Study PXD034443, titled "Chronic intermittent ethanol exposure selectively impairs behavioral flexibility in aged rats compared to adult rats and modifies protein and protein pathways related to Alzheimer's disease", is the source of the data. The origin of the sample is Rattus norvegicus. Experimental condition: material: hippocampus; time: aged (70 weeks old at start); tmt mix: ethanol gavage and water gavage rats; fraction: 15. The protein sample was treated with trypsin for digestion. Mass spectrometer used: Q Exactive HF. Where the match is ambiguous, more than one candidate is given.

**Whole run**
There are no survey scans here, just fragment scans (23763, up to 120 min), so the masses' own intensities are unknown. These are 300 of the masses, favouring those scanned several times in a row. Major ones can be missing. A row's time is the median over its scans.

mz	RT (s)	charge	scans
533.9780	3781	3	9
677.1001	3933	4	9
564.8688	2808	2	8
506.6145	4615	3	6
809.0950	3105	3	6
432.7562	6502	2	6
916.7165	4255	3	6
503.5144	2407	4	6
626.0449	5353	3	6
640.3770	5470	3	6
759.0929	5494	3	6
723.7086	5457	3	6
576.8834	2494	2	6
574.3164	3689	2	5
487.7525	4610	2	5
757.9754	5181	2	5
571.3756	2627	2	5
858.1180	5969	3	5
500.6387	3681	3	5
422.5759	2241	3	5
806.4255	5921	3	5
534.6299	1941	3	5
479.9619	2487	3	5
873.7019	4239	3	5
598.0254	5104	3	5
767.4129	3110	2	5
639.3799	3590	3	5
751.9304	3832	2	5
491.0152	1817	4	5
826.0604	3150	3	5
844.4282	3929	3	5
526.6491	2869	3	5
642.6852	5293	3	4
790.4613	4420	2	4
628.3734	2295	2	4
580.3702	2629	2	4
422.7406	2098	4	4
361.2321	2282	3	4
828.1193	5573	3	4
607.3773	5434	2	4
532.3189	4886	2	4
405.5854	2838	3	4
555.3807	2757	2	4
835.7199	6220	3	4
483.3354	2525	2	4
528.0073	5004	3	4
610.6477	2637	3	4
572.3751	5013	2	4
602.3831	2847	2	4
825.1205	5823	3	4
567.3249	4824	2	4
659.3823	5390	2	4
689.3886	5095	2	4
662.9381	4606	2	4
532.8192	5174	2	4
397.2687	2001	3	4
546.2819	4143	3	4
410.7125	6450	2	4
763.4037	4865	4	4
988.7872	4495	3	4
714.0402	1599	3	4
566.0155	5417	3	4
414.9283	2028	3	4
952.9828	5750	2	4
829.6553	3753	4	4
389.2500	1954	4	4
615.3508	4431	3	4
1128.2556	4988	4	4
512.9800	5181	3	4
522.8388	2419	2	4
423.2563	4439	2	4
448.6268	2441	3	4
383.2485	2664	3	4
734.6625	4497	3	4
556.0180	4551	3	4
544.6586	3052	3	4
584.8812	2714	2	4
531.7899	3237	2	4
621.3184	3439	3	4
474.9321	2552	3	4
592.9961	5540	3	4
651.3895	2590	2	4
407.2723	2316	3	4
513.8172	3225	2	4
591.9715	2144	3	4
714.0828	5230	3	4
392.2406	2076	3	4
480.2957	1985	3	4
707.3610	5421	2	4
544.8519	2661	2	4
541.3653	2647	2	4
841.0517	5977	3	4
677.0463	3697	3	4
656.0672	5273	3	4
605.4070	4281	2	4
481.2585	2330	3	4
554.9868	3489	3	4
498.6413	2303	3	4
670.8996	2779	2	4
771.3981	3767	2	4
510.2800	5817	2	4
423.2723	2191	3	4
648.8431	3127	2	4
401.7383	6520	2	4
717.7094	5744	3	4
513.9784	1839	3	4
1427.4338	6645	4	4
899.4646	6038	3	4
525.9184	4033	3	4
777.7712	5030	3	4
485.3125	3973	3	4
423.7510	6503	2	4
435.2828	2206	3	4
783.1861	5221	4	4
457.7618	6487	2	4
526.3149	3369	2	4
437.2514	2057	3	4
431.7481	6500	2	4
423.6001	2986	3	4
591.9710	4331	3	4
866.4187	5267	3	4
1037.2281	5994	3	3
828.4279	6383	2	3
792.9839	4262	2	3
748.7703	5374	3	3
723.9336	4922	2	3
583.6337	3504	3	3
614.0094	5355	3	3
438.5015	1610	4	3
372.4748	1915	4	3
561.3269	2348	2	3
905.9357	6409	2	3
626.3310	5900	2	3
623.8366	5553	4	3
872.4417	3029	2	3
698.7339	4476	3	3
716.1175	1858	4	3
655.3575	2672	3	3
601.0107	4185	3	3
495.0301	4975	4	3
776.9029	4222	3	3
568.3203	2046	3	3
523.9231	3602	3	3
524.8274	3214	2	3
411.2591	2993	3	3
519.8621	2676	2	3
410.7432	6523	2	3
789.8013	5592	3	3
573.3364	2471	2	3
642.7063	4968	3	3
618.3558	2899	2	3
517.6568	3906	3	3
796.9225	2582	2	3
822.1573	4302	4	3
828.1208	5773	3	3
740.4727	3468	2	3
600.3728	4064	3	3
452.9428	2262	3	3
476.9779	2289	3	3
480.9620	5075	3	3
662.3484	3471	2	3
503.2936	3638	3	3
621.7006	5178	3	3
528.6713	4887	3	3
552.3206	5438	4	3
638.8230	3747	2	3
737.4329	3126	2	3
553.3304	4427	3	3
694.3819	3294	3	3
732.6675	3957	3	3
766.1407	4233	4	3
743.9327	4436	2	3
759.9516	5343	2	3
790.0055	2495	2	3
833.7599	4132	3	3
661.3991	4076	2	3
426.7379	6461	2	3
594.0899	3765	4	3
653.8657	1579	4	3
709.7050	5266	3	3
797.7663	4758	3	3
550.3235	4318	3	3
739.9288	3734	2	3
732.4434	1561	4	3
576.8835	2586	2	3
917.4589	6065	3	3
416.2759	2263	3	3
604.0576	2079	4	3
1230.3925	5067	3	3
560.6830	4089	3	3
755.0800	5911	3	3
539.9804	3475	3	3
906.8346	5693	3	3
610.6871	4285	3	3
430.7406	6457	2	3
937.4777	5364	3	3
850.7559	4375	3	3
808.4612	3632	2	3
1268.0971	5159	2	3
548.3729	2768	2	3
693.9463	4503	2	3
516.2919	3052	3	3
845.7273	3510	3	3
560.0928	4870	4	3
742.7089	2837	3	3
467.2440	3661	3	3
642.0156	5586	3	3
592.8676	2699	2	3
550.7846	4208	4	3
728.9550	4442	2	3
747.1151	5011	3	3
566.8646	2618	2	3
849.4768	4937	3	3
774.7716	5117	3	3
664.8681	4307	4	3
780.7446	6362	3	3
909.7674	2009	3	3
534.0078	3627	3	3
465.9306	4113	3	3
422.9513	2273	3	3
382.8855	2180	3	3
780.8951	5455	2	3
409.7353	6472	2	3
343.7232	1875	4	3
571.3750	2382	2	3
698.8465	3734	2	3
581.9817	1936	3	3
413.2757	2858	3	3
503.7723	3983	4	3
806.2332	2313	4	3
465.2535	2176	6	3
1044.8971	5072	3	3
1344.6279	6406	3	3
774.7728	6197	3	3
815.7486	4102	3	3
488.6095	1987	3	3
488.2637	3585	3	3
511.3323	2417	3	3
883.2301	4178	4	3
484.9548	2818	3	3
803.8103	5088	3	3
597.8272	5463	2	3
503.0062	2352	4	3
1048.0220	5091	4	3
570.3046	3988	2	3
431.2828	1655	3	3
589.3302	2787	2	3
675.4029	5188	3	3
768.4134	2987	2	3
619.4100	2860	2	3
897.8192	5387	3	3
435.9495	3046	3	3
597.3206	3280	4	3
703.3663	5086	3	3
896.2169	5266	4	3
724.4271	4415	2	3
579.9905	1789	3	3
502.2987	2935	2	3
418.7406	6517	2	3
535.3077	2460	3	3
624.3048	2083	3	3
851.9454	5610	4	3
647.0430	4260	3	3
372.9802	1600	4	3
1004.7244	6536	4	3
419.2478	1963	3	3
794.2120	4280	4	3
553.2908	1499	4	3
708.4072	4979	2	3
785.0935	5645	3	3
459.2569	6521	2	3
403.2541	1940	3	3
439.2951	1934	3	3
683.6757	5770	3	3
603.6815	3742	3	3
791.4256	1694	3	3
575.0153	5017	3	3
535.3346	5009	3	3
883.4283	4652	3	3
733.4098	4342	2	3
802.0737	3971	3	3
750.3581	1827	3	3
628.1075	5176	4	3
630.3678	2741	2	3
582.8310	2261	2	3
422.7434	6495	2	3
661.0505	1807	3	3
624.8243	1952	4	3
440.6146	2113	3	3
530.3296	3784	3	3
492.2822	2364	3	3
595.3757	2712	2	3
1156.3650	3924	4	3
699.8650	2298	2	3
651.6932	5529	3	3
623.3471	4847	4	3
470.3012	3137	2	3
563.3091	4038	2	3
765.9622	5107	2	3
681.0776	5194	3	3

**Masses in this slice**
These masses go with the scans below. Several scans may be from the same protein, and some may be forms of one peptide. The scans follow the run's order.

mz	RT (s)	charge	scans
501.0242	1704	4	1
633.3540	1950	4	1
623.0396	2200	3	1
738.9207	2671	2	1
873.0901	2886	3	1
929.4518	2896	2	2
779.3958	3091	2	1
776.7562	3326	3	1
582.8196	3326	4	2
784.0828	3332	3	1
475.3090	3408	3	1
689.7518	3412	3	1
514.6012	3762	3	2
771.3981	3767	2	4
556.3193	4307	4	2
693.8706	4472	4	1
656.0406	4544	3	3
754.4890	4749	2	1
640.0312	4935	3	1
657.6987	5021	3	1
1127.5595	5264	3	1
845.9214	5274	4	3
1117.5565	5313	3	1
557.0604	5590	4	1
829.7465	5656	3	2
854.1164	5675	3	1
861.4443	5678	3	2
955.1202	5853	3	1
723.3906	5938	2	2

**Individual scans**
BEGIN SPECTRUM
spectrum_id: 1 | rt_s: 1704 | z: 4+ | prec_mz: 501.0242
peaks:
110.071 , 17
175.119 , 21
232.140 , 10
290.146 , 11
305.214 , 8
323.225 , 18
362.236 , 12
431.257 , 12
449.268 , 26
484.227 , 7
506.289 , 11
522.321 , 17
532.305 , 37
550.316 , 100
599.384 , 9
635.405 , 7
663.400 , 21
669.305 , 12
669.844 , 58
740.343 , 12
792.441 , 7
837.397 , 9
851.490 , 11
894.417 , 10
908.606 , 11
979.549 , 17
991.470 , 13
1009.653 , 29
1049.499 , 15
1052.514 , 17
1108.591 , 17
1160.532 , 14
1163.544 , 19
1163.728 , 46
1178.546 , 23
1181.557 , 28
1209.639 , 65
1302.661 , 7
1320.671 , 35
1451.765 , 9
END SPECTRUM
Shortlist:
* [TMTpro]-GSTIETEQK[TMTpro]EDR - very strong
Labelled peaks: 550.316 b3 | 1209.639 y7 | 669.844 y8++ | 532.305 b3-H2O | 1320.671 y8-H2O | 449.268 b2 | 175.119 y1 | 663.400 b4 | 1108.591 y6 | 522.321 a3 | 979.549 y5 | 362.236 b1 | 431.257 b2-H2O | 851.490 y4 | 290.146 y2 | 1451.765 y9 | 305.214 cleaved tag | 635.405 a4 | 792.441 b5

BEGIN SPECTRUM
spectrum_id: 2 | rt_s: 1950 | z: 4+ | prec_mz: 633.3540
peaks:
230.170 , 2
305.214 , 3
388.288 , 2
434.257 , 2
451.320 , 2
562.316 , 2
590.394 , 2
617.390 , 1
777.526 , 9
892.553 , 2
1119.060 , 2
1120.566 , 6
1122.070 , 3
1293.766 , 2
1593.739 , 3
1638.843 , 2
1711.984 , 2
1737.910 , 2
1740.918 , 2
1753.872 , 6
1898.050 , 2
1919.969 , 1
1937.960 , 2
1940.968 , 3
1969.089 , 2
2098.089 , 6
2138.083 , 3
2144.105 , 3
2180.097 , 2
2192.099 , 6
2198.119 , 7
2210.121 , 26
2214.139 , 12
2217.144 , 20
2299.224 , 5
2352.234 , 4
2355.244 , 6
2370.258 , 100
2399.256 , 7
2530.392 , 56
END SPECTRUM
Shortlist:
* [TMTpro]-EQAGEEEK[TMTpro]EDAVRK[TMTpro] - strong
Labelled peaks: 2530.392 p | 777.526 y4 | 1753.872 b10 | 305.214 cleaved tag | 892.553 y5 | 434.257 b1 | 1969.089 y12 | 562.316 b2 | 1638.843 b9 | 451.320 y1 | 1711.984 y9 | 1898.050 y11 | 590.394 y2-NH3

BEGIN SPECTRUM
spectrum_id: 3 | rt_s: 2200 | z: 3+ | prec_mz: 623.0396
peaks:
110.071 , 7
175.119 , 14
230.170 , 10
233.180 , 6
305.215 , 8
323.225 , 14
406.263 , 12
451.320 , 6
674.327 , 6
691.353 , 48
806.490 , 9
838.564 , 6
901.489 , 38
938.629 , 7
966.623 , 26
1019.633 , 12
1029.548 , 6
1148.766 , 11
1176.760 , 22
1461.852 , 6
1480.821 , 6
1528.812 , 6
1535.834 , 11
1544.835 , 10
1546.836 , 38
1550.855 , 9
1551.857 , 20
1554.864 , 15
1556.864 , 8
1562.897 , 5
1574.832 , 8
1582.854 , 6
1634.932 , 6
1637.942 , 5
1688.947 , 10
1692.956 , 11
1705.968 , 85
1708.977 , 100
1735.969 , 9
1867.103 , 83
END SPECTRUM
Shortlist:
* [TMTpro]-TK[TMTpro]QPIPAAYNR - very strong
Labelled peaks: 1867.103 p | 691.353 y6 | 901.489 y8 | 966.623 b3 | 1176.760 b5 | 175.119 y1 | 406.263 b1 | 1148.766 a5 | 305.215 cleaved tag | 938.629 a3 | 674.327 y6-NH3 | 838.564 b2 | 1029.548 y9 | 1461.852 y10

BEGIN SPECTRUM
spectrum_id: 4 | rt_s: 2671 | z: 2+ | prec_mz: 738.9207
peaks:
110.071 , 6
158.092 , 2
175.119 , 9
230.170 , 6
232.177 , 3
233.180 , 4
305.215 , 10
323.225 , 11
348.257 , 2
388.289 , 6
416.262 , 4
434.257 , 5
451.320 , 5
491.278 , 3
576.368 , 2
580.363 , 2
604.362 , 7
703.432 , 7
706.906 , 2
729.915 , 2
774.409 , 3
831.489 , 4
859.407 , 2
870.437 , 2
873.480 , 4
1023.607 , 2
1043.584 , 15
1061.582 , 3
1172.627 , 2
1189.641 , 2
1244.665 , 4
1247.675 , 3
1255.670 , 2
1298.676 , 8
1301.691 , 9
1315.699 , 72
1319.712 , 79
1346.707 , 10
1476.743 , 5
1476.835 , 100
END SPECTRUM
Shortlist:
* [TMTpro]-EGIVQTEQIR - very strong
Labelled peaks: 1476.835 p | 1043.584 y9 | 305.215 cleaved tag | 175.119 y1 | 604.362 b3 | 703.432 b4 | 434.257 b1 | 416.262 y3 | 873.480 y7 | 831.489 b5 | 774.409 y6 | 491.278 b2 | 1061.582 b7 | 1189.641 b8 | 729.915 p-H2O++ | 576.368 a3 | 158.092 y1-NH3

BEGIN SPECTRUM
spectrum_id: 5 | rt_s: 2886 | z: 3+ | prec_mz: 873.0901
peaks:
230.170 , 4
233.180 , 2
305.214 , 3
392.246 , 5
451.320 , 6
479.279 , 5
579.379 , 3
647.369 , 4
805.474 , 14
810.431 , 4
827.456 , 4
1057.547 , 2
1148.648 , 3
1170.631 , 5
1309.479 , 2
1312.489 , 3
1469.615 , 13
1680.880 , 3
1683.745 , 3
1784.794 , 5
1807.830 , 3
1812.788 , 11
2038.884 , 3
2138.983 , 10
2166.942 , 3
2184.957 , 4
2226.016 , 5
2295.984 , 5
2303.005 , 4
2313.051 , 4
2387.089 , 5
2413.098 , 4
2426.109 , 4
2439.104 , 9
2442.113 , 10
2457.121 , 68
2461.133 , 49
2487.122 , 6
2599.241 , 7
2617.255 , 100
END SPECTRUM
Shortlist:
* [TMTpro]-SSPAYC[Carbamidomethyl]TSSSDITEPEQK[TMTpro] with a sodium ion in place of a proton (+21.982 Da) (unlocalised) - strong
Labelled peaks: 2617.255 p | 805.474 y4 | 1469.615 b11 | 1812.788 b14 | 2138.983 y16 | 451.320 y1 | 479.279 b2 | 2226.016 y17 | 1784.794 a14 | 392.246 b1 | 647.369 b4 | 810.431 b5 | 2038.884 b16 | 305.214 cleaved tag | 2166.942 b17 | 1807.830 y13 | 1148.648 y7 | 579.379 y2 | 1683.745 b13

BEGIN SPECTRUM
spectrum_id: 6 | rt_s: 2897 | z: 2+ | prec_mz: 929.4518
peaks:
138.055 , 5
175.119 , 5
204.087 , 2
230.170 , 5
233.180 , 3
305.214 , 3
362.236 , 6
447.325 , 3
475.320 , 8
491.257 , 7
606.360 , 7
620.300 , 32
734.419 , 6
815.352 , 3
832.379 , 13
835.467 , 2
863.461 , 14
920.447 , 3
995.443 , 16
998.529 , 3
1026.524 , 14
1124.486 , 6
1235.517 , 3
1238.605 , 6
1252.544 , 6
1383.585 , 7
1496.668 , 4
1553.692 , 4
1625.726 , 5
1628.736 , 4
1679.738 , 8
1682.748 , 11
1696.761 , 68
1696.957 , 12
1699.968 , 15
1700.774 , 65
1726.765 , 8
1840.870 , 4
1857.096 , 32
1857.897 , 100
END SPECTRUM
Shortlist:
* [TMTpro]-GLMQEYPDEQTSR - very strong
Labelled peaks: 1857.897 p | 620.300 y5 | 995.443 y8 | 863.461 b5 | 1026.524 b6 | 832.379 y7 | 475.320 b2 | 1383.585 y11 | 491.257 y4 | 606.360 b3 | 362.236 b1 | 734.419 b4 | 1238.605 b8 | 1124.486 y9 | 1252.544 y10 | 175.119 y1 | 1496.668 y12 | 815.352 y7-NH3 | 447.325 a2 | 998.529 a6 | 305.214 cleaved tag | 920.447 p-H2O++ | 1235.517 y10-NH3 | 835.467 a5

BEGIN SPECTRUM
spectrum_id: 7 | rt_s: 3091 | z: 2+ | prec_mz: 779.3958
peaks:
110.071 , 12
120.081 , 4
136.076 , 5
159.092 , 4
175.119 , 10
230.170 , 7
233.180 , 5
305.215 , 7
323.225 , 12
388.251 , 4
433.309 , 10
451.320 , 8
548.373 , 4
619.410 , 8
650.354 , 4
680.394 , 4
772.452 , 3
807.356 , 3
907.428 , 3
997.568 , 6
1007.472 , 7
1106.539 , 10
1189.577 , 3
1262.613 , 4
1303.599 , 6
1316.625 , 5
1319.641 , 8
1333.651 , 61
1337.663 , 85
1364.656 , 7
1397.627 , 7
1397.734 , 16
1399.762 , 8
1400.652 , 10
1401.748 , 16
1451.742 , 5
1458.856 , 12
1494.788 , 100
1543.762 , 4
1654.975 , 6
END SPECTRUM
Shortlist:
* [TMTpro]-M[Oxidation]VTVSC[Carbamidomethyl]WAGAR - strong
Labelled peaks: 1106.539 y10 | 175.119 y1 | 1007.472 y9 | 305.215 cleaved tag | 159.092 imm(W) | 807.356 y7

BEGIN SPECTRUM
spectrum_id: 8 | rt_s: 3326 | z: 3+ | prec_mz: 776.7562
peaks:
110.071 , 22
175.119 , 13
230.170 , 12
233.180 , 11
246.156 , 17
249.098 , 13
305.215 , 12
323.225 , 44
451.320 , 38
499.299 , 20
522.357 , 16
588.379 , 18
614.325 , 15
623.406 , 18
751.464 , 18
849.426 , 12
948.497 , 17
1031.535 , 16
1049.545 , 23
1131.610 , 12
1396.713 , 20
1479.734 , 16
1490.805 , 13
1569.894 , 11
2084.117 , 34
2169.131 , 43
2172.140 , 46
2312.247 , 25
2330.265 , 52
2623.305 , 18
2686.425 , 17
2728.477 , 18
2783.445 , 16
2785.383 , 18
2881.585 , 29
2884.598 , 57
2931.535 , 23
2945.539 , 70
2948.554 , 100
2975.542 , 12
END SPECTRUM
Shortlist:
* [TMTpro]-DVQDSVTVSNEVQTAK[TMTpro] - strong
Labelled peaks: 451.320 y1 | 1049.545 b7 | 623.406 y3 | 751.464 y4 | 948.497 b6 | 1031.535 b7-H2O | 522.357 y2 | 849.426 b5 | 305.215 cleaved tag

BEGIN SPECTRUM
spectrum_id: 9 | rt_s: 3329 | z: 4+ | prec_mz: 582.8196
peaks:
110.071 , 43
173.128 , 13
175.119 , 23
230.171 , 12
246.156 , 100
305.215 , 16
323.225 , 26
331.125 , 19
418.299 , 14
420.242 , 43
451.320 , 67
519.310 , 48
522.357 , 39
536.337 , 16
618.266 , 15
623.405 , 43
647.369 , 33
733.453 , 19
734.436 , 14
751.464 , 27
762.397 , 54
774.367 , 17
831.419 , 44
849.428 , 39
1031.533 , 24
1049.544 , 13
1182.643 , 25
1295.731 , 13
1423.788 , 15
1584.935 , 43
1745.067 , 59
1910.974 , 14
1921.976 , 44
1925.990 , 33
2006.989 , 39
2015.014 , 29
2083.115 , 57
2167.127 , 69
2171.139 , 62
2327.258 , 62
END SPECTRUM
Same neutral mass as scan 8, in a different charge state and at about the same time. Shared peaks include that scan's b5, b7, y1, y2, y3 and y4.
Shortlist:
* [TMTpro]-DVQDSVTVSNEVQTAK[TMTpro] - very strong
Labelled peaks: 451.320 y1 | 762.397 b4 | 519.310 b2 | 831.419 b5-H2O | 623.405 y3 | 420.242 b1 | 522.357 y2 | 849.428 b5 | 647.369 b3 | 751.464 y4 | 1031.533 b7-H2O | 733.453 y4-H2O | 331.125 internal QDS | 305.215 cleaved tag | 734.436 y4-NH3 | 1049.544 b7

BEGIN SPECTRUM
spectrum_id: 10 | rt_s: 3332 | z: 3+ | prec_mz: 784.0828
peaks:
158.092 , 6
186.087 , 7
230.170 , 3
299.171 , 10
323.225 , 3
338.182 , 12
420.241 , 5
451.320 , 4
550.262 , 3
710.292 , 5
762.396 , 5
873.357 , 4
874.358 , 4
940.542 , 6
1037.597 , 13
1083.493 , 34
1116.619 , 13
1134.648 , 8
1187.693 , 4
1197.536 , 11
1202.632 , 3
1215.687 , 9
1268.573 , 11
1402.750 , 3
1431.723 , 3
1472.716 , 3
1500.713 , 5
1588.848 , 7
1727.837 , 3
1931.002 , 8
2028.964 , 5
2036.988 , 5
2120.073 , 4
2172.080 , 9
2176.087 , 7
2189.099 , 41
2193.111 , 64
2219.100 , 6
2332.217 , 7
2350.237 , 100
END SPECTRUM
Shortlist:
* [TMTpro]-DVQDSVTVSNEVQTAK[TMTpro] with a sodium ion in place of a proton (+21.982 Da) (unlocalised) - weak
Labelled peaks: 2350.237 p | 1931.002 y15 | 1588.848 y12 | 762.396 b4 | 420.241 b1 | 1500.713 b11 | 451.320 y1 | 1727.837 b13 | 1202.632 y8 | 1402.750 y10 | 1472.716 a11

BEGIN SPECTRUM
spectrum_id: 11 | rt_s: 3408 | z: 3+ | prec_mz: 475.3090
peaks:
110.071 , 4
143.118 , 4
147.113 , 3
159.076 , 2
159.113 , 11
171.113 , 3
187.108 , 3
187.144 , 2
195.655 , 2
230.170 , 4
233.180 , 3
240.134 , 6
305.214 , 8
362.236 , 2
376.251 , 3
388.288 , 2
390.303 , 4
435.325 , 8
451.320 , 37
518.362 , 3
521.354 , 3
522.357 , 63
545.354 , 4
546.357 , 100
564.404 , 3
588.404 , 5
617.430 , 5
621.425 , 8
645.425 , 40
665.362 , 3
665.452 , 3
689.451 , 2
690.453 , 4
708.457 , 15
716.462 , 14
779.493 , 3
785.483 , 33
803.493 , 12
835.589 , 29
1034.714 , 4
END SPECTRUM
Shortlist:
* [TMTpro]-LQVASVAK[TMTpro] - very strong
Labelled peaks: 546.357 b2 | 522.357 y2 | 645.425 b3 | 451.320 y1 | 785.483 b5-H2O | 708.457 y4 | 716.462 b4 | 803.493 b5 | 159.113 internal SV-CO | 305.214 cleaved tag | 621.425 y3 | 617.430 a3 | 143.118 internal VA-CO | 390.303 a1 | 690.453 y4-H2O | 187.108 internal SV | 779.493 y5 | 171.113 internal VA | 518.362 a2 | 159.076 internal AS

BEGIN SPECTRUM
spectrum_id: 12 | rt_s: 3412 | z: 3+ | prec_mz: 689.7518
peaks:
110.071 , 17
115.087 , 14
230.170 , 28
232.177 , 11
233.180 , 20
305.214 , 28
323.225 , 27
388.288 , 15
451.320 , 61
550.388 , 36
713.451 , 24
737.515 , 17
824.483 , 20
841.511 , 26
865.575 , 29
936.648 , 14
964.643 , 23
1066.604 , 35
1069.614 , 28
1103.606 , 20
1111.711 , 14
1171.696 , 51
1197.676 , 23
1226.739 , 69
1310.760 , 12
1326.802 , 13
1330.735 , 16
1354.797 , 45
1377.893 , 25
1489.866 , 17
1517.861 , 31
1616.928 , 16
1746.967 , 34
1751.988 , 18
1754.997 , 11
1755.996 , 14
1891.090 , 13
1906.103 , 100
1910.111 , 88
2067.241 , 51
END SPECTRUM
Shortlist:
* [TMTpro]-K[TMTpro]QVFDQYVK[TMTpro] - very strong
Labelled peaks: 1226.739 b5 | 451.320 y1 | 2067.241 p | 1354.797 b6 | 550.388 y2 | 1517.861 b7 | 865.575 b2 | 305.214 cleaved tag | 841.511 y4 | 713.451 y3 | 964.643 b3 | 824.483 y4-NH3 | 1103.606 y6 | 737.515 b1 | 1489.866 a7 | 1330.735 y8 | 1616.928 b8 | 936.648 a3 | 1111.711 b4 | 1326.802 a6

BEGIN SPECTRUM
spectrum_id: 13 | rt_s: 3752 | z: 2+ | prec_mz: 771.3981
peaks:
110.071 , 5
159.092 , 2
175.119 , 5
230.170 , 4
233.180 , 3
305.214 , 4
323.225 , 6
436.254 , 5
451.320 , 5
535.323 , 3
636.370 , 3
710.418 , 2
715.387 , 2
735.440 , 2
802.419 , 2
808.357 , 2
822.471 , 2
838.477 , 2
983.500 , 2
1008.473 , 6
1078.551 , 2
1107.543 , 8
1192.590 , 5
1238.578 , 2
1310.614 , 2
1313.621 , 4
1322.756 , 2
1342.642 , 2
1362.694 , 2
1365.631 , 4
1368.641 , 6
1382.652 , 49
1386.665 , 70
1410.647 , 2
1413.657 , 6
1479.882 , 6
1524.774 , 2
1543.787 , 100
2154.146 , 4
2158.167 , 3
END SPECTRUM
Shortlist:
* [TMTpro]-MVTVSC[Carbamidomethyl]WAGAR - strong
Labelled peaks: 436.254 b1 | 175.119 y1 | 305.214 cleaved tag | 636.370 b3 | 535.323 b2 | 159.092 imm(W) | 735.440 b4 | 822.471 b5

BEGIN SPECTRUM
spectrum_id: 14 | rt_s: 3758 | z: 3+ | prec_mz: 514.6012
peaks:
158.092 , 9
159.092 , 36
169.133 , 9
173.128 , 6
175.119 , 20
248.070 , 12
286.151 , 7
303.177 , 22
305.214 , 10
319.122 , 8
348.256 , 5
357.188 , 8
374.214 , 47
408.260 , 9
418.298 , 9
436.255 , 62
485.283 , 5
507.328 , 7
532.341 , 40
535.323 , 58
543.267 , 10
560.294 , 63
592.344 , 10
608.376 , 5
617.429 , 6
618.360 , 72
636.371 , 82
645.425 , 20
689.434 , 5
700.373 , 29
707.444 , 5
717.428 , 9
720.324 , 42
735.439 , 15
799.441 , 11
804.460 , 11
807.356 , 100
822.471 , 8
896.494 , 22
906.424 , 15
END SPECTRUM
The same neutral mass as scan 13, in a different charge state and at about the same time. Recurring here: that scan's b1, b2, b3, b4, b5 and y1.
Shortlist:
* [TMTpro]-MVTVSC[Carbamidomethyl]WAGAR - very strong
Labelled peaks: 807.356 y7 | 636.371 b3 | 618.360 b3-H2O | 560.294 y5 | 436.255 b1 | 535.323 b2 | 374.214 y4 | 720.324 y6 | 159.092 imm(W) | 303.177 y3 | 175.119 y1 | 735.439 b4 | 906.424 y8 | 248.070 internal SC[Carbamidomethyl] | 804.460 b5-H2O | 543.267 y5-NH3 | 305.214 cleaved tag | 158.092 y1-NH3 | 717.428 b4-H2O | 408.260 a1 | 822.471 b5 | 357.188 y4-NH3 | 507.328 a2 | 286.151 y3-NH3 | 608.376 a3 | 707.444 a4
Another precursor seems to contribute: [TMTpro]-LNIPVSQVNPR (3+), giving 485.283 y4 | 532.341 b2 | 645.425 b3 | 700.373 y6 | 799.441 y7 | 896.494 y8

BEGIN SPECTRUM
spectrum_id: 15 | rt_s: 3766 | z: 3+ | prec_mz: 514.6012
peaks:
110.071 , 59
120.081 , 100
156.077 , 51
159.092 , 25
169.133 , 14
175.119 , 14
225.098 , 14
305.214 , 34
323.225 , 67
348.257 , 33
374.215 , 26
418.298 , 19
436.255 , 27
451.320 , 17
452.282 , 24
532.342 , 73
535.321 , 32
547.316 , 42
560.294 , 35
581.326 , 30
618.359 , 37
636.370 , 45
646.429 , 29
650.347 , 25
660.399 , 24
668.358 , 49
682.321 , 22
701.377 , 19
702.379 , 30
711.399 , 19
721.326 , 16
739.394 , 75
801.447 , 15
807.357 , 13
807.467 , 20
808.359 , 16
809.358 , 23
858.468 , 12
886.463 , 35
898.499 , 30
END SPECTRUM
The same precursor as scan 14 and at about the same time. Shared peaks include that scan's b1, b2, b3, y1, y4, y5 and y7.
Shortlist:
* [TMTpro]-MVTVSC[Carbamidomethyl]WAGAR - very strong
Labelled peaks: 636.370 b3 | 618.359 b3-H2O | 560.294 y5 | 305.214 cleaved tag | 535.321 b2 | 436.255 b1 | 374.215 y4 | 159.092 imm(W) | 175.119 y1 | 807.357 y7

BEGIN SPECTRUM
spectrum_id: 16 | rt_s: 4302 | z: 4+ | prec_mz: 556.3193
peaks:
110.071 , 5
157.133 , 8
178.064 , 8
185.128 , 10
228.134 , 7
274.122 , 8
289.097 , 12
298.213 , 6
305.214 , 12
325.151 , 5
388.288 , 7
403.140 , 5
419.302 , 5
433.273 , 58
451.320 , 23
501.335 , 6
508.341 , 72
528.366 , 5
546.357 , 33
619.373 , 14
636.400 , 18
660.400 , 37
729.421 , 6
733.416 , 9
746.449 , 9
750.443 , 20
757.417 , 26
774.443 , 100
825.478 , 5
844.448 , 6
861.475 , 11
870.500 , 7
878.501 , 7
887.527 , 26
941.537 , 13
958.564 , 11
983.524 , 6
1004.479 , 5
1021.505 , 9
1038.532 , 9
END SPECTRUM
Shortlist:
* [TMTpro]-QLNNLALLC[Carbamidomethyl]QNQGK[TMTpro] - very strong
Labelled peaks: 774.443 b4 | 508.341 y2 | 433.273 b1 | 660.400 b3 | 546.357 b2 | 887.527 b5 | 757.417 b4-NH3 | 451.320 y1 | 750.443 y4 | 636.400 y3 | 619.373 y3-NH3 | 941.537 b6-NH3 | 289.097 internal C[Carbamidomethyl]Q | 305.214 cleaved tag | 958.564 b6 | 861.475 y5-NH3 | 185.128 internal LA | 1021.505 y6-NH3 | 733.416 y4-NH3 | 746.449 a4 | 1038.532 y6 | 157.133 internal LA-CO | 274.122 internal LC[Carbamidomethyl] | 870.500 b5-NH3 | 878.501 y5 | 228.134 internal LN | 298.213 internal LAL | 403.140 internal C[Carbamidomethyl]QN

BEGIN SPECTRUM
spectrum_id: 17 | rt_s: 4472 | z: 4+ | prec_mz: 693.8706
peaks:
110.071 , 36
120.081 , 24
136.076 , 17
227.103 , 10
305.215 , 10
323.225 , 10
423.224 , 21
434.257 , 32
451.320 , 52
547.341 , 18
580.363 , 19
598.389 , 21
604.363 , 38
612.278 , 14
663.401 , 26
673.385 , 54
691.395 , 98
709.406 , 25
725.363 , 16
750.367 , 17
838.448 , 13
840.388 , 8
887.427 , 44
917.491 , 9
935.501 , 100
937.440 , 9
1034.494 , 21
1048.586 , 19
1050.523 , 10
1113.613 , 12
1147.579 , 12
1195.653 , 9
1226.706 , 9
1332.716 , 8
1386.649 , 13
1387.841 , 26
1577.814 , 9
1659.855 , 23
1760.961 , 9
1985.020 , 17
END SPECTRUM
Shortlist:
* [TMTpro]-EIGSPPLDPTEHFLPEEEK[TMTpro] - very strong
Labelled peaks: 935.501 y5 | 691.395 b4 | 673.385 b4-H2O | 451.320 y1 | 604.363 b3 | 110.071 imm(H) | 434.257 b1 | 663.401 a4 | 709.406 y3 | 120.081 imm(F) | 1659.855 y11 | 423.224 internal PPLD | 580.363 y2 | 1048.586 y6 | 547.341 b2 | 1985.020 y14 | 725.363 internal PTEHFL | 612.278 internal PTEHF | 838.448 y4 | 1113.613 b8 | 305.215 cleaved tag | 227.103 internal PE | 917.491 y5-H2O | 1577.814 b12 | 1195.653 y7 | 1332.716 y8

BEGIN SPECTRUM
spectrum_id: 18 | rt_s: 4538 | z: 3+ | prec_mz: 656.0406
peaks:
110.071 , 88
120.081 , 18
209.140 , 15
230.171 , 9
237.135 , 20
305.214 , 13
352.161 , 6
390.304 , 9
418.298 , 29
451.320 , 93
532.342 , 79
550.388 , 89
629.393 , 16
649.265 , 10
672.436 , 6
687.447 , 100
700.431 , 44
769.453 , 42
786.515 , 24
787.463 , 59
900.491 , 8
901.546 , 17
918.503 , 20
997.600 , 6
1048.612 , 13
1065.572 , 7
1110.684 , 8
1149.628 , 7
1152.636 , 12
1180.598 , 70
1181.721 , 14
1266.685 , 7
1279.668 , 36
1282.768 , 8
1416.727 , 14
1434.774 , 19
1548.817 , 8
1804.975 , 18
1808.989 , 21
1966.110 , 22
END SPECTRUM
Shortlist:
* [TMTpro]-INPASMFDVHVK[TMTpro] - very strong
Labelled peaks: 687.447 y3 | 451.320 y1 | 550.388 y2 | 110.071 imm(H) | 532.342 b2 | 1180.598 b8 | 787.463 b5 | 700.431 b4 | 769.453 b5-H2O | 1279.668 b9 | 418.298 b1 | 786.515 y4 | 1966.110 p | 237.135 internal VH | 918.503 b6 | 1434.774 y10 | 120.081 imm(F) | 901.546 y5 | 629.393 b3 | 209.140 internal VH-CO | 1416.727 b10 | 1048.612 y6 | 305.214 cleaved tag | 649.265 internal PASMFD | 390.304 a1 | 1548.817 y11 | 900.491 b6-H2O | 1065.572 b7 | 1266.685 y8 | 672.436 a4 | 352.161 internal DVH

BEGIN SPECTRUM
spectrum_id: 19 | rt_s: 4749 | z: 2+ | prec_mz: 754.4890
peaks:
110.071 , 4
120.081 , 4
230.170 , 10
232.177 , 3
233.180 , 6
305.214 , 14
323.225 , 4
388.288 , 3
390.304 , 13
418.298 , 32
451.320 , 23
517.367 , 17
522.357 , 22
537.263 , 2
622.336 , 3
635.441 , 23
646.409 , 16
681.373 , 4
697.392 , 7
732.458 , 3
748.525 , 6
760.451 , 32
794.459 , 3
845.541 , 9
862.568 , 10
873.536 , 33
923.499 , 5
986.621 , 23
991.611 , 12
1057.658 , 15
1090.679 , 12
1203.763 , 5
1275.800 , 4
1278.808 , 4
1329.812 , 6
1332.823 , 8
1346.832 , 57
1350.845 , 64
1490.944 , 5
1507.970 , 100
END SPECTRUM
Shortlist:
* [TMTpro]-LVENILAK[TMTpro] - very strong
Labelled peaks: 1507.970 p | 873.536 b5 | 418.298 b1 | 760.451 b4 | 451.320 y1 | 986.621 b6 | 635.441 y3 | 522.357 y2 | 517.367 b2 | 646.409 b3 | 1057.658 b7 | 305.214 cleaved tag | 390.304 a1 | 991.611 y6 | 1090.679 y7 | 862.568 y5 | 845.541 y5-NH3 | 748.525 y4 | 732.458 a4

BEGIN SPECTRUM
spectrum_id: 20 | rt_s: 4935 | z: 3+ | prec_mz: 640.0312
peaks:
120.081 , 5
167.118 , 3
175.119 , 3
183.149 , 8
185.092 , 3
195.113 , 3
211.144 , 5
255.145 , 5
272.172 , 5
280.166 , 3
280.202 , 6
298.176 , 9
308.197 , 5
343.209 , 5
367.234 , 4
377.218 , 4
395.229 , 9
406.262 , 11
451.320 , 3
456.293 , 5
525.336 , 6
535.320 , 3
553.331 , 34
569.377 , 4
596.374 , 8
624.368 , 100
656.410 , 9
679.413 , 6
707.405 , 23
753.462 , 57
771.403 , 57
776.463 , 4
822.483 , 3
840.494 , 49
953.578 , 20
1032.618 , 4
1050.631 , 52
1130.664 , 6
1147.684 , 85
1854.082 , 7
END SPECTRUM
Shortlist:
* [TMTpro]-TFAM[Oxidation]PPLSPSLIAPR - very strong
Labelled peaks: 624.368 b3 | 1147.684 y11 | 753.462 y7 | 771.403 b4 | 1050.631 y10 | 840.494 y8 | 553.331 b2 | 707.405 b4-CH4SO | 953.578 y9 | 406.262 b1 | 395.229 internal PPLS | 298.176 internal PLS | 656.410 y6 | 596.374 a3 | 183.149 internal PL-CO | 1130.664 y11-NH3 | 525.336 a2 | 456.293 y4 | 120.081 imm(F) | 255.145 y2-NH3 | 272.172 y2 | 308.197 internal PPL | 343.209 y3 | 211.144 internal PL | 1032.618 y10-H2O | 569.377 y5 | 280.166 internal PLS-H2O | 535.320 b2-H2O | 822.483 y8-H2O | 175.119 y1 | 195.113 internal PP | 167.118 internal PP-CO | 185.092 internal SP

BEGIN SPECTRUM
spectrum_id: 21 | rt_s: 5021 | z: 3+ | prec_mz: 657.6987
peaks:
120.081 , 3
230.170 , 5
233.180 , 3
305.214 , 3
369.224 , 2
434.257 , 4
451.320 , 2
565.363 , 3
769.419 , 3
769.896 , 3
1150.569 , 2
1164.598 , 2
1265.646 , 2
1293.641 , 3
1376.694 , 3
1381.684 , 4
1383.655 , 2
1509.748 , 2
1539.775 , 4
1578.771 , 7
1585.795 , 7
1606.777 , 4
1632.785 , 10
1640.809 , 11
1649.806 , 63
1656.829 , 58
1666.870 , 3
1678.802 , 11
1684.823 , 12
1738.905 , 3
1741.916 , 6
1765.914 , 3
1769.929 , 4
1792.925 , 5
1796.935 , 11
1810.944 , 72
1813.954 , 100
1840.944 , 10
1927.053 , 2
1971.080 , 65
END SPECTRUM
Shortlist: unknown

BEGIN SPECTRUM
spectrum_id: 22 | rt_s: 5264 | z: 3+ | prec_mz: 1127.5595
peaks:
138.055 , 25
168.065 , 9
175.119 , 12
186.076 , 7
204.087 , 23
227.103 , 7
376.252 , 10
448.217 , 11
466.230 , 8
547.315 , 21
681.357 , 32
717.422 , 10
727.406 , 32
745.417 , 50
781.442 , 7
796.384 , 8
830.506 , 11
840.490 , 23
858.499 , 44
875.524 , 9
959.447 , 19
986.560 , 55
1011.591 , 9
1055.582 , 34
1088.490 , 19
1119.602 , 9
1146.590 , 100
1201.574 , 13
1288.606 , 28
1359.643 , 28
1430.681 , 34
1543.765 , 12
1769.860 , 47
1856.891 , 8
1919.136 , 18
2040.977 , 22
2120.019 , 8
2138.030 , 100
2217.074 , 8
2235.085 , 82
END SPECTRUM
Shortlist:
* [TMTpro]-AGGGPTLQC[Carbamidomethyl]PPPSSPEIAASLEYDYETIR - very strong
Labelled peaks: 1146.590 b9 | 2138.030 y19 | 2235.085 y20 | 986.560 b8 | 745.417 b6 | 1769.860 y15 | 858.499 b7 | 1430.681 y12 | 681.357 y5 | 727.406 b6-H2O | 1288.606 y10 | 1359.643 y11 | 840.490 b7-H2O | 2040.977 y18 | 547.315 b4 | 1088.490 y8 | 959.447 y7 | 1201.574 y9 | 1543.765 y13 | 175.119 y1 | 830.506 a7 | 376.252 b1 | 717.422 a6 | 1856.891 y16 | 466.230 internal PPPSS | 2120.019 y19-H2O | 2217.074 y20-H2O | 796.384 y6 | 227.103 internal PE

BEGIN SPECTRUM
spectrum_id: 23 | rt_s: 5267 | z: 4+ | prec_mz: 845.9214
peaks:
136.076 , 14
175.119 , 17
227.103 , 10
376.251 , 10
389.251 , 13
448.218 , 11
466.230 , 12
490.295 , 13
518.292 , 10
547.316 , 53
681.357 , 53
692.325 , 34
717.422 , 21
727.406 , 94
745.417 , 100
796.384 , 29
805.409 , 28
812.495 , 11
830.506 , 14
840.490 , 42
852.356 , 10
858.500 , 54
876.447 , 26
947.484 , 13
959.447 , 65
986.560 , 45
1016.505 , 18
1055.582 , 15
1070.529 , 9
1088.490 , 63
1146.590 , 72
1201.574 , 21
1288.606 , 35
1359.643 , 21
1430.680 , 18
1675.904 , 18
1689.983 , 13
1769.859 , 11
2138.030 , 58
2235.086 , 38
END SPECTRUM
The same neutral mass as scan 22, at another charge and at about the same time. Shared peaks include scan 22's y8, y9, y10, y11, y12, y15, y19 and y20.
Shortlist:
* [TMTpro]-AGGGPTLQC[Carbamidomethyl]PPPSSPEIAASLEYDYETIR - very strong
Labelled peaks: 745.417 b6 | 727.406 b6-H2O | 1146.590 b9 | 959.447 y7 | 1088.490 y8 | 2138.030 y19 | 858.500 b7 | 547.316 b4 | 681.357 y5 | 986.560 b8 | 840.490 b7-H2O | 2235.086 y20 | 1288.606 y10 | 796.384 y6 | 1359.643 y11 | 1201.574 y9 | 717.422 a6 | 1430.680 y12 | 175.119 y1 | 136.076 imm(Y) | 830.506 a7 | 389.251 y3 | 490.295 b3 | 466.230 internal PPPSS | 1769.859 y15 | 376.251 b1 | 227.103 internal PE | 518.292 y4

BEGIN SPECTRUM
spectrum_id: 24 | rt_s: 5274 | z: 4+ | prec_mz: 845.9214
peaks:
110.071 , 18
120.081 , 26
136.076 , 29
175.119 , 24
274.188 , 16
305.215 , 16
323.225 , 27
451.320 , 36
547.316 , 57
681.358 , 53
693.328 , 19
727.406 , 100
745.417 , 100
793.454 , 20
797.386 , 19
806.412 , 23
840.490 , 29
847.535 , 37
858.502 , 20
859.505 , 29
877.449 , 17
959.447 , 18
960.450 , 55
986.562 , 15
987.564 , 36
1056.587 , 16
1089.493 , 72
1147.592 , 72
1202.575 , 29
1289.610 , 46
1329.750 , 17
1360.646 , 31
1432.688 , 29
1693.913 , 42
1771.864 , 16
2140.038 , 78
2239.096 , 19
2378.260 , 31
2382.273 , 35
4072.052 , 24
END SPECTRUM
The same precursor as scan 23 and at about the same time. Shared peaks include scan 23's b4, b6, b7, b8, y1, y5 and y7.
Shortlist:
* [TMTpro]-AGGGPTLQC[Carbamidomethyl]PPPSSPEIAASLEYDYETIR - strong
Labelled peaks: 745.417 b6 | 727.406 b6-H2O | 547.316 b4 | 681.358 y5 | 1360.646 y24-NH3++ | 136.076 imm(Y) | 840.490 b7-H2O | 175.119 y1 | 858.502 b7 | 959.447 y7 | 305.215 cleaved tag | 986.562 b8

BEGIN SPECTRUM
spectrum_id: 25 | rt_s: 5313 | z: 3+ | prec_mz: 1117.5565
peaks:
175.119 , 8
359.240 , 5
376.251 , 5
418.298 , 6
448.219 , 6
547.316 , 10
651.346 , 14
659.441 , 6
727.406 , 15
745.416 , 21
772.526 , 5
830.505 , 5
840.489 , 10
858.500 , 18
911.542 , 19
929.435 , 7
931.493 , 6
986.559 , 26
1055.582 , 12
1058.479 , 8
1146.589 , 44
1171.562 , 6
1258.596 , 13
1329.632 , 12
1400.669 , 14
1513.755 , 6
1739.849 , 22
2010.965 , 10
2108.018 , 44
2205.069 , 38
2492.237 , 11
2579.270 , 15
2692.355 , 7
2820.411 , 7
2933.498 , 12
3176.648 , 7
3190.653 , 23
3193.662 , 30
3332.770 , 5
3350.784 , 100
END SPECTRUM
Shortlist:
* [TMTpro]-AGGGPTLQC[Carbamidomethyl]PPPSSPEIAASLEYDYEAIR - very strong
Labelled peaks: 2108.018 y19 | 1146.589 b9 | 2205.069 y20 | 986.559 b8 | 1739.849 y15 | 745.416 b6 | 858.500 b7 | 727.406 b6-H2O | 1400.669 y12 | 651.346 y5 | 1258.596 y10 | 1329.632 y11 | 840.489 b7-H2O | 2010.965 y18 | 547.316 b4 | 175.119 y1 | 1058.479 y8 | 929.435 y7 | 1171.562 y9 | 1513.755 y13 | 830.505 a7 | 359.240 y3 | 376.251 b1

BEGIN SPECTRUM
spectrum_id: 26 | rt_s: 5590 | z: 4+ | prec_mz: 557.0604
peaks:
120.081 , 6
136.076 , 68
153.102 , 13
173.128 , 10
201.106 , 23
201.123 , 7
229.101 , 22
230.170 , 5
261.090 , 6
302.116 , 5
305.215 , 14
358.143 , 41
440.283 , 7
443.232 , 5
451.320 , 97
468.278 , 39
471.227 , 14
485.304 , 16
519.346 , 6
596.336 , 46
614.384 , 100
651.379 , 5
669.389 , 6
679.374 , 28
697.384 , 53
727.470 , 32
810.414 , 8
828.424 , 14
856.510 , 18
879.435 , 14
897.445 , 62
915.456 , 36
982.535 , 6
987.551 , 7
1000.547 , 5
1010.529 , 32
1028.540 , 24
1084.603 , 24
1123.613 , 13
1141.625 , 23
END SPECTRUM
Shortlist:
* [TMTpro]-YQTMSILPMELYK[TMTpro] - very strong
Labelled peaks: 614.384 y2 | 451.320 y1 | 136.076 imm(Y) | 897.445 b5-H2O | 697.384 b3 | 596.336 b2 | 358.143 internal PME | 468.278 b1 | 915.456 b5 | 1010.529 b6-H2O | 727.470 y3 | 679.374 b3-H2O | 1028.540 b6 | 1084.603 y6 | 201.106 internal PM-CO | 1141.625 b7 | 229.101 internal PM | 856.510 y4 | 828.424 b4 | 305.215 cleaved tag | 471.227 internal LPME | 1123.613 b7-H2O | 173.128 internal SI-CO | 810.414 b4-H2O | 987.551 y5 | 440.283 a1 | 201.123 internal SI | 261.090 internal ME | 669.389 a3 | 1000.547 a6

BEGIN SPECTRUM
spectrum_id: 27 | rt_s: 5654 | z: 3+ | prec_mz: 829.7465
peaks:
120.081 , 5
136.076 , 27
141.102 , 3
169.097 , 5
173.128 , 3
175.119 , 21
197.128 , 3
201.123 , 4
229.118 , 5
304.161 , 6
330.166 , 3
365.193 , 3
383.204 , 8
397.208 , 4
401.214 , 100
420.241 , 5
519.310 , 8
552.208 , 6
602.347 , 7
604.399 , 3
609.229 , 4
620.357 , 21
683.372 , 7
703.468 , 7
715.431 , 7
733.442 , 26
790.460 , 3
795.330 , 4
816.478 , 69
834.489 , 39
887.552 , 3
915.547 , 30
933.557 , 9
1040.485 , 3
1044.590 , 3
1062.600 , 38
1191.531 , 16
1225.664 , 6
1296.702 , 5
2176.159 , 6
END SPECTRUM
Shortlist:
* [TMTpro]-DVTLTVEYAPALDSVGC[Trioxidation]PER - strong
Labelled peaks: 401.214 y3 | 816.478 b5-H2O | 834.489 b5 | 1062.600 b7 | 915.547 b6-H2O | 136.076 imm(Y) | 733.442 b4 | 620.357 b3 | 175.119 y1 | 1191.531 y11 | 933.557 b6 | 519.310 b2 | 383.204 y3-H2O | 715.431 b4-H2O | 602.347 b3-H2O | 304.161 y2 | 1225.664 b8 | 552.208 y4 | 229.118 internal VE | 169.097 internal AP | 1296.702 b9 | 420.241 b1 | 397.208 internal PALD | 795.330 y7 | 201.123 internal VT | 609.229 y5 | 173.128 internal VT-CO | 330.166 internal TVE | 141.102 internal AP-CO | 1044.590 b7-H2O

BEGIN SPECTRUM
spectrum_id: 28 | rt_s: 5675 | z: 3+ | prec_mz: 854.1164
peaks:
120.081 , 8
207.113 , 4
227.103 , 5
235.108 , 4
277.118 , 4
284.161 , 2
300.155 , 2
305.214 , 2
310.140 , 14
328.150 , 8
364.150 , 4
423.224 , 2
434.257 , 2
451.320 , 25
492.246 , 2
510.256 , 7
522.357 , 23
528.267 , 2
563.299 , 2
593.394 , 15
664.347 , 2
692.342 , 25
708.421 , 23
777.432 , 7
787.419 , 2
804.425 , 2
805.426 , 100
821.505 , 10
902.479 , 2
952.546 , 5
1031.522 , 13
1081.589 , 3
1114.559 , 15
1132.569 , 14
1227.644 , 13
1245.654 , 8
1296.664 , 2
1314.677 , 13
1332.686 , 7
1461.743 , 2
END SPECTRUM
Shortlist:
* [TMTpro]-EEEIPETISFEMLDAAK[TMTpro] - very strong
Labelled peaks: 805.426 b4 | 451.320 y1 | 692.342 b3 | 522.357 y2 | 708.421 y4 | 1114.559 b7-H2O | 593.394 y3 | 1132.569 b7 | 310.140 internal PET-H2O | 1227.644 b8-H2O | 1031.522 b6 | 1314.677 b9-H2O | 821.505 y5 | 120.081 imm(F) | 328.150 internal PET | 1245.654 b8 | 777.432 a4 | 1332.686 b9 | 227.103 internal PE | 952.546 y6 | 364.150 internal SFE | 207.113 internal SF-CO | 277.118 internal FE | 235.108 internal SF | 1081.589 y7 | 563.299 b2 | 1461.743 b10-H2O | 434.257 b1 | 787.419 b4-H2O | 528.267 internal PETIS | 305.214 cleaved tag | 664.347 a3 | 300.155 internal LDA | 902.479 b5

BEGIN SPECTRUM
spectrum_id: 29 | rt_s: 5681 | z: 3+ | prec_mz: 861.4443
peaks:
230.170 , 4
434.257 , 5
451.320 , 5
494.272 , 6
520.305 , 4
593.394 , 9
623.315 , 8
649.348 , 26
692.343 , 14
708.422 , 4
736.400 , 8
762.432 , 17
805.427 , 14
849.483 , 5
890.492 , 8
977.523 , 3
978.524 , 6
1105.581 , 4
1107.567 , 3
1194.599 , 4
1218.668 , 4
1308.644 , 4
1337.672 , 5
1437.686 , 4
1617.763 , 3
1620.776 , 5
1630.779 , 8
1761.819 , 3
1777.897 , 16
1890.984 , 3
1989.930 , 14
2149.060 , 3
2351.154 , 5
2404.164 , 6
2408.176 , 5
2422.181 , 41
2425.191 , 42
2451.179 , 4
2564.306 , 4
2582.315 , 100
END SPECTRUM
Against scan 28, this peptide measures about 21.98 Da heavier. The peaks in common include that scan's b1, b3, b4, y1, y3 and y4.
Shortlist:
* [TMTpro]-EEEIPETISFEMLDAAK[TMTpro], carrying a sodium ion in place of a proton (+21.982 Da) at an undetermined site - strong
Labelled peaks: 2582.315 p | 1777.897 y13 | 1989.930 b14 | 805.427 b4 | 692.343 b3 | 593.394 y3 | 1630.779 b11 | 451.320 y1 | 434.257 b1 | 1337.672 y9 | 708.422 y4 | 2149.060 y16 | 1761.819 b12 | 1890.984 y14

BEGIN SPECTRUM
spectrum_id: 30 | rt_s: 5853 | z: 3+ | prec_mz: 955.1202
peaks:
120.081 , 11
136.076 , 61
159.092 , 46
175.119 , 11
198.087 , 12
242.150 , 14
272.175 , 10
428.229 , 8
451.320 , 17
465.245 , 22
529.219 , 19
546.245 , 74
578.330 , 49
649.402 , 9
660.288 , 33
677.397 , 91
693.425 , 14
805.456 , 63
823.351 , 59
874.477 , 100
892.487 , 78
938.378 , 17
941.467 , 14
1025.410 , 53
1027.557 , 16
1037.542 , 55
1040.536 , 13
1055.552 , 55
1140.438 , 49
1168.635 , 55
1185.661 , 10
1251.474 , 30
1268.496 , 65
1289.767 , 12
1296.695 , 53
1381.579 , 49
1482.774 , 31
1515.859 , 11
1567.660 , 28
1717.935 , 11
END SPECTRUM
Shortlist:
* [TMTpro]-C[Carbamidomethyl]IVQSYLQWLQDSDYNPNC[Carbamidomethyl]R - very strong
Labelled peaks: 874.477 b5-H2O | 677.397 b3 | 892.487 b5 | 546.245 y4 | 1268.496 y10 | 805.456 b4 | 136.076 imm(Y) | 823.351 y6 | 1055.552 b6 | 1168.635 b7 | 1037.542 b6-H2O | 1025.410 y8 | 1296.695 b8 | 1381.579 y11 | 578.330 b2 | 1140.438 y9 | 159.092 imm(W) | 660.288 y5 | 1482.774 b9 | 1251.474 y10-NH3 | 1567.660 y12 | 465.245 b1 | 529.219 y4-NH3 | 938.378 y7 | 1027.557 a6 | 242.150 internal LQ | 175.119 y1 | 649.402 a3 | 428.229 internal LQW

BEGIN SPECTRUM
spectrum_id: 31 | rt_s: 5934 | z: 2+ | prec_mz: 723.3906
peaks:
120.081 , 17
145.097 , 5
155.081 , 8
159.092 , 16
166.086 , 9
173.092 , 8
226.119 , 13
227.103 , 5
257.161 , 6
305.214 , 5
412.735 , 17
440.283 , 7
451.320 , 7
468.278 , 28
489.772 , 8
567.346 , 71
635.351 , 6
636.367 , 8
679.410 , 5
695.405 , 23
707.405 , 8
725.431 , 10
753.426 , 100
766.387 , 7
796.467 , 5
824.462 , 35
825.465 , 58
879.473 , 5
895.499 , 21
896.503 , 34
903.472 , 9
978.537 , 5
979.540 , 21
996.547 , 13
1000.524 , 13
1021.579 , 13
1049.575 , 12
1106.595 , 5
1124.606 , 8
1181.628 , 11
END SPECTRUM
Shortlist:
* [TMTpro]-YVWAATAGGVF - very strong
Labelled peaks: 753.426 b3 | 567.346 b2 | 824.462 b4 | 468.278 b1 | 895.499 b5 | 120.081 imm(F) | 159.092 imm(W) | 996.547 b6 | 1049.575 b7-H2O | 1181.628 b9 | 725.431 a3 | 166.086 y1 | 155.081 internal AT-H2O | 173.092 internal AT | 1124.606 b8 | 440.283 a1 | 145.097 internal AT-CO | 305.214 cleaved tag | 1106.595 b8-H2O | 796.467 a4 | 978.537 b6-H2O

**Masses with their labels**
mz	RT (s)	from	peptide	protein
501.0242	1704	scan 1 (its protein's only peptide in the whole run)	[TMTpro]-GSTIETEQK[TMTpro]EDR	Enah (rests on one peptide)
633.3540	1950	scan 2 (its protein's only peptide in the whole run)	[TMTpro]-EQAGEEEK[TMTpro]EDAVRK[TMTpro]	Scn2a (rests on one peptide)
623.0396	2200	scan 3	[TMTpro]-TK[TMTpro]QPIPAAYNR	Cdc73
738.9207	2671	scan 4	[TMTpro]-EGIVQTEQIR	Cdc73
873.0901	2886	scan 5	[TMTpro]-SSPAYC[Carbamidomethyl]TSSSDITEPEQK[TMTpro] plus a sodium ion in place of a proton (+21.982 Da), site not determined	Syngap1
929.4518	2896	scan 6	[TMTpro]-GLMQEYPDEQTSR	Syngap1
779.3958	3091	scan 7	[TMTpro]-M[Oxidation]VTVSC[Carbamidomethyl]WAGAR	Icam5
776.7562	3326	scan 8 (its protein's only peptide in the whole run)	[TMTpro]-DVQDSVTVSNEVQTAK[TMTpro]	Capza1 (rests on one peptide)
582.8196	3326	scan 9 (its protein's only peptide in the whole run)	[TMTpro]-DVQDSVTVSNEVQTAK[TMTpro]	Capza1 (rests on one peptide)
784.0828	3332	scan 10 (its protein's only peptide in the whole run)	[TMTpro]-DVQDSVTVSNEVQTAK[TMTpro] with a sodium ion in place of a proton (+21.982 Da) (unlocalised) (only a guess)	Capza1, if the peptide is right (rests on one peptide)
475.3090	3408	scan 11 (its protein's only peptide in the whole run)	[TMTpro]-LQVASVAK[TMTpro]	Castor2 (rests on one peptide)
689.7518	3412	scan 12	[TMTpro]-K[TMTpro]QVFDQYVK[TMTpro]	Tcerg1
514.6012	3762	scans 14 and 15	[TMTpro]-MVTVSC[Carbamidomethyl]WAGAR	Icam5
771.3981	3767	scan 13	[TMTpro]-MVTVSC[Carbamidomethyl]WAGAR	Icam5
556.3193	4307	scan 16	[TMTpro]-QLNNLALLC[Carbamidomethyl]QNQGK[TMTpro]	Klc1 (or a close relative)
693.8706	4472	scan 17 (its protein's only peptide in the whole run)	[TMTpro]-EIGSPPLDPTEHFLPEEEK[TMTpro]	Kifbp (rests on one peptide)
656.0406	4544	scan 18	[TMTpro]-INPASMFDVHVK[TMTpro]	a variant or close relative of Pygb
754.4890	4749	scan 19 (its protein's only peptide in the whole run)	[TMTpro]-LVENILAK[TMTpro]	Prex1 (rests on one peptide)
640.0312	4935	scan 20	[TMTpro]-TFAM[Oxidation]PPLSPSLIAPR	Icam5
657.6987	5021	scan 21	not assigned	-
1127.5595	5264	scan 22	[TMTpro]-AGGGPTLQC[Carbamidomethyl]PPPSSPEIAASLEYDYETIR	Mboat7
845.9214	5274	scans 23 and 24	[TMTpro]-AGGGPTLQC[Carbamidomethyl]PPPSSPEIAASLEYDYETIR	Mboat7
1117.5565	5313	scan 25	[TMTpro]-AGGGPTLQC[Carbamidomethyl]PPPSSPEIAASLEYDYEAIR	a variant or close relative of Mboat7
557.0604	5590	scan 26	[TMTpro]-YQTMSILPMELYK[TMTpro]	Syngap1
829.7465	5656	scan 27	[TMTpro]-DVTLTVEYAPALDSVGC[Trioxidation]PER	Icam5
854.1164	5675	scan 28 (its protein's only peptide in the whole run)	[TMTpro]-EEEIPETISFEMLDAAK[TMTpro]	Fam162a (rests on one peptide)
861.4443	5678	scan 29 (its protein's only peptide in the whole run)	[TMTpro]-EEEIPETISFEMLDAAK[TMTpro], carrying a sodium ion in place of a proton (+21.982 Da) at an undetermined site	Fam162a (rests on one peptide)
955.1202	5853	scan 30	[TMTpro]-C[Carbamidomethyl]IVQSYLQWLQDSDYNPNC[Carbamidomethyl]R	Zfpl1
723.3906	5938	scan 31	[TMTpro]-YVWAATAGGVF	Pfn2

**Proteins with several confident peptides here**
- Scans 3 and 4: 2 peptides of Parafibromin (Cdc73, Q4V8C8). These scans cover residues 162-171 and 282-292 of its 531 residues.
- Scans 5, 6 and 26: 3 peptides of Ras/Rap GTPase-activating protein SynGAP (Syngap1, Q9QUH6). These scans cover residues 406-418, 609-621 and 816-833 of its 1308 residues.
- Scans 7, 13, 14, 15, 20 and 27: 3 peptides of Intercellular adhesion molecule 5 (Icam5, D4A435). These scans cover residues 223-237, 339-349 and 482-501 of its 917 residues.
- Scans 22, 23, 24 and 25: 2 peptides of Leukocyte receptor cluster member 4 (Mboat7, B5DFK0) or of its close relatives.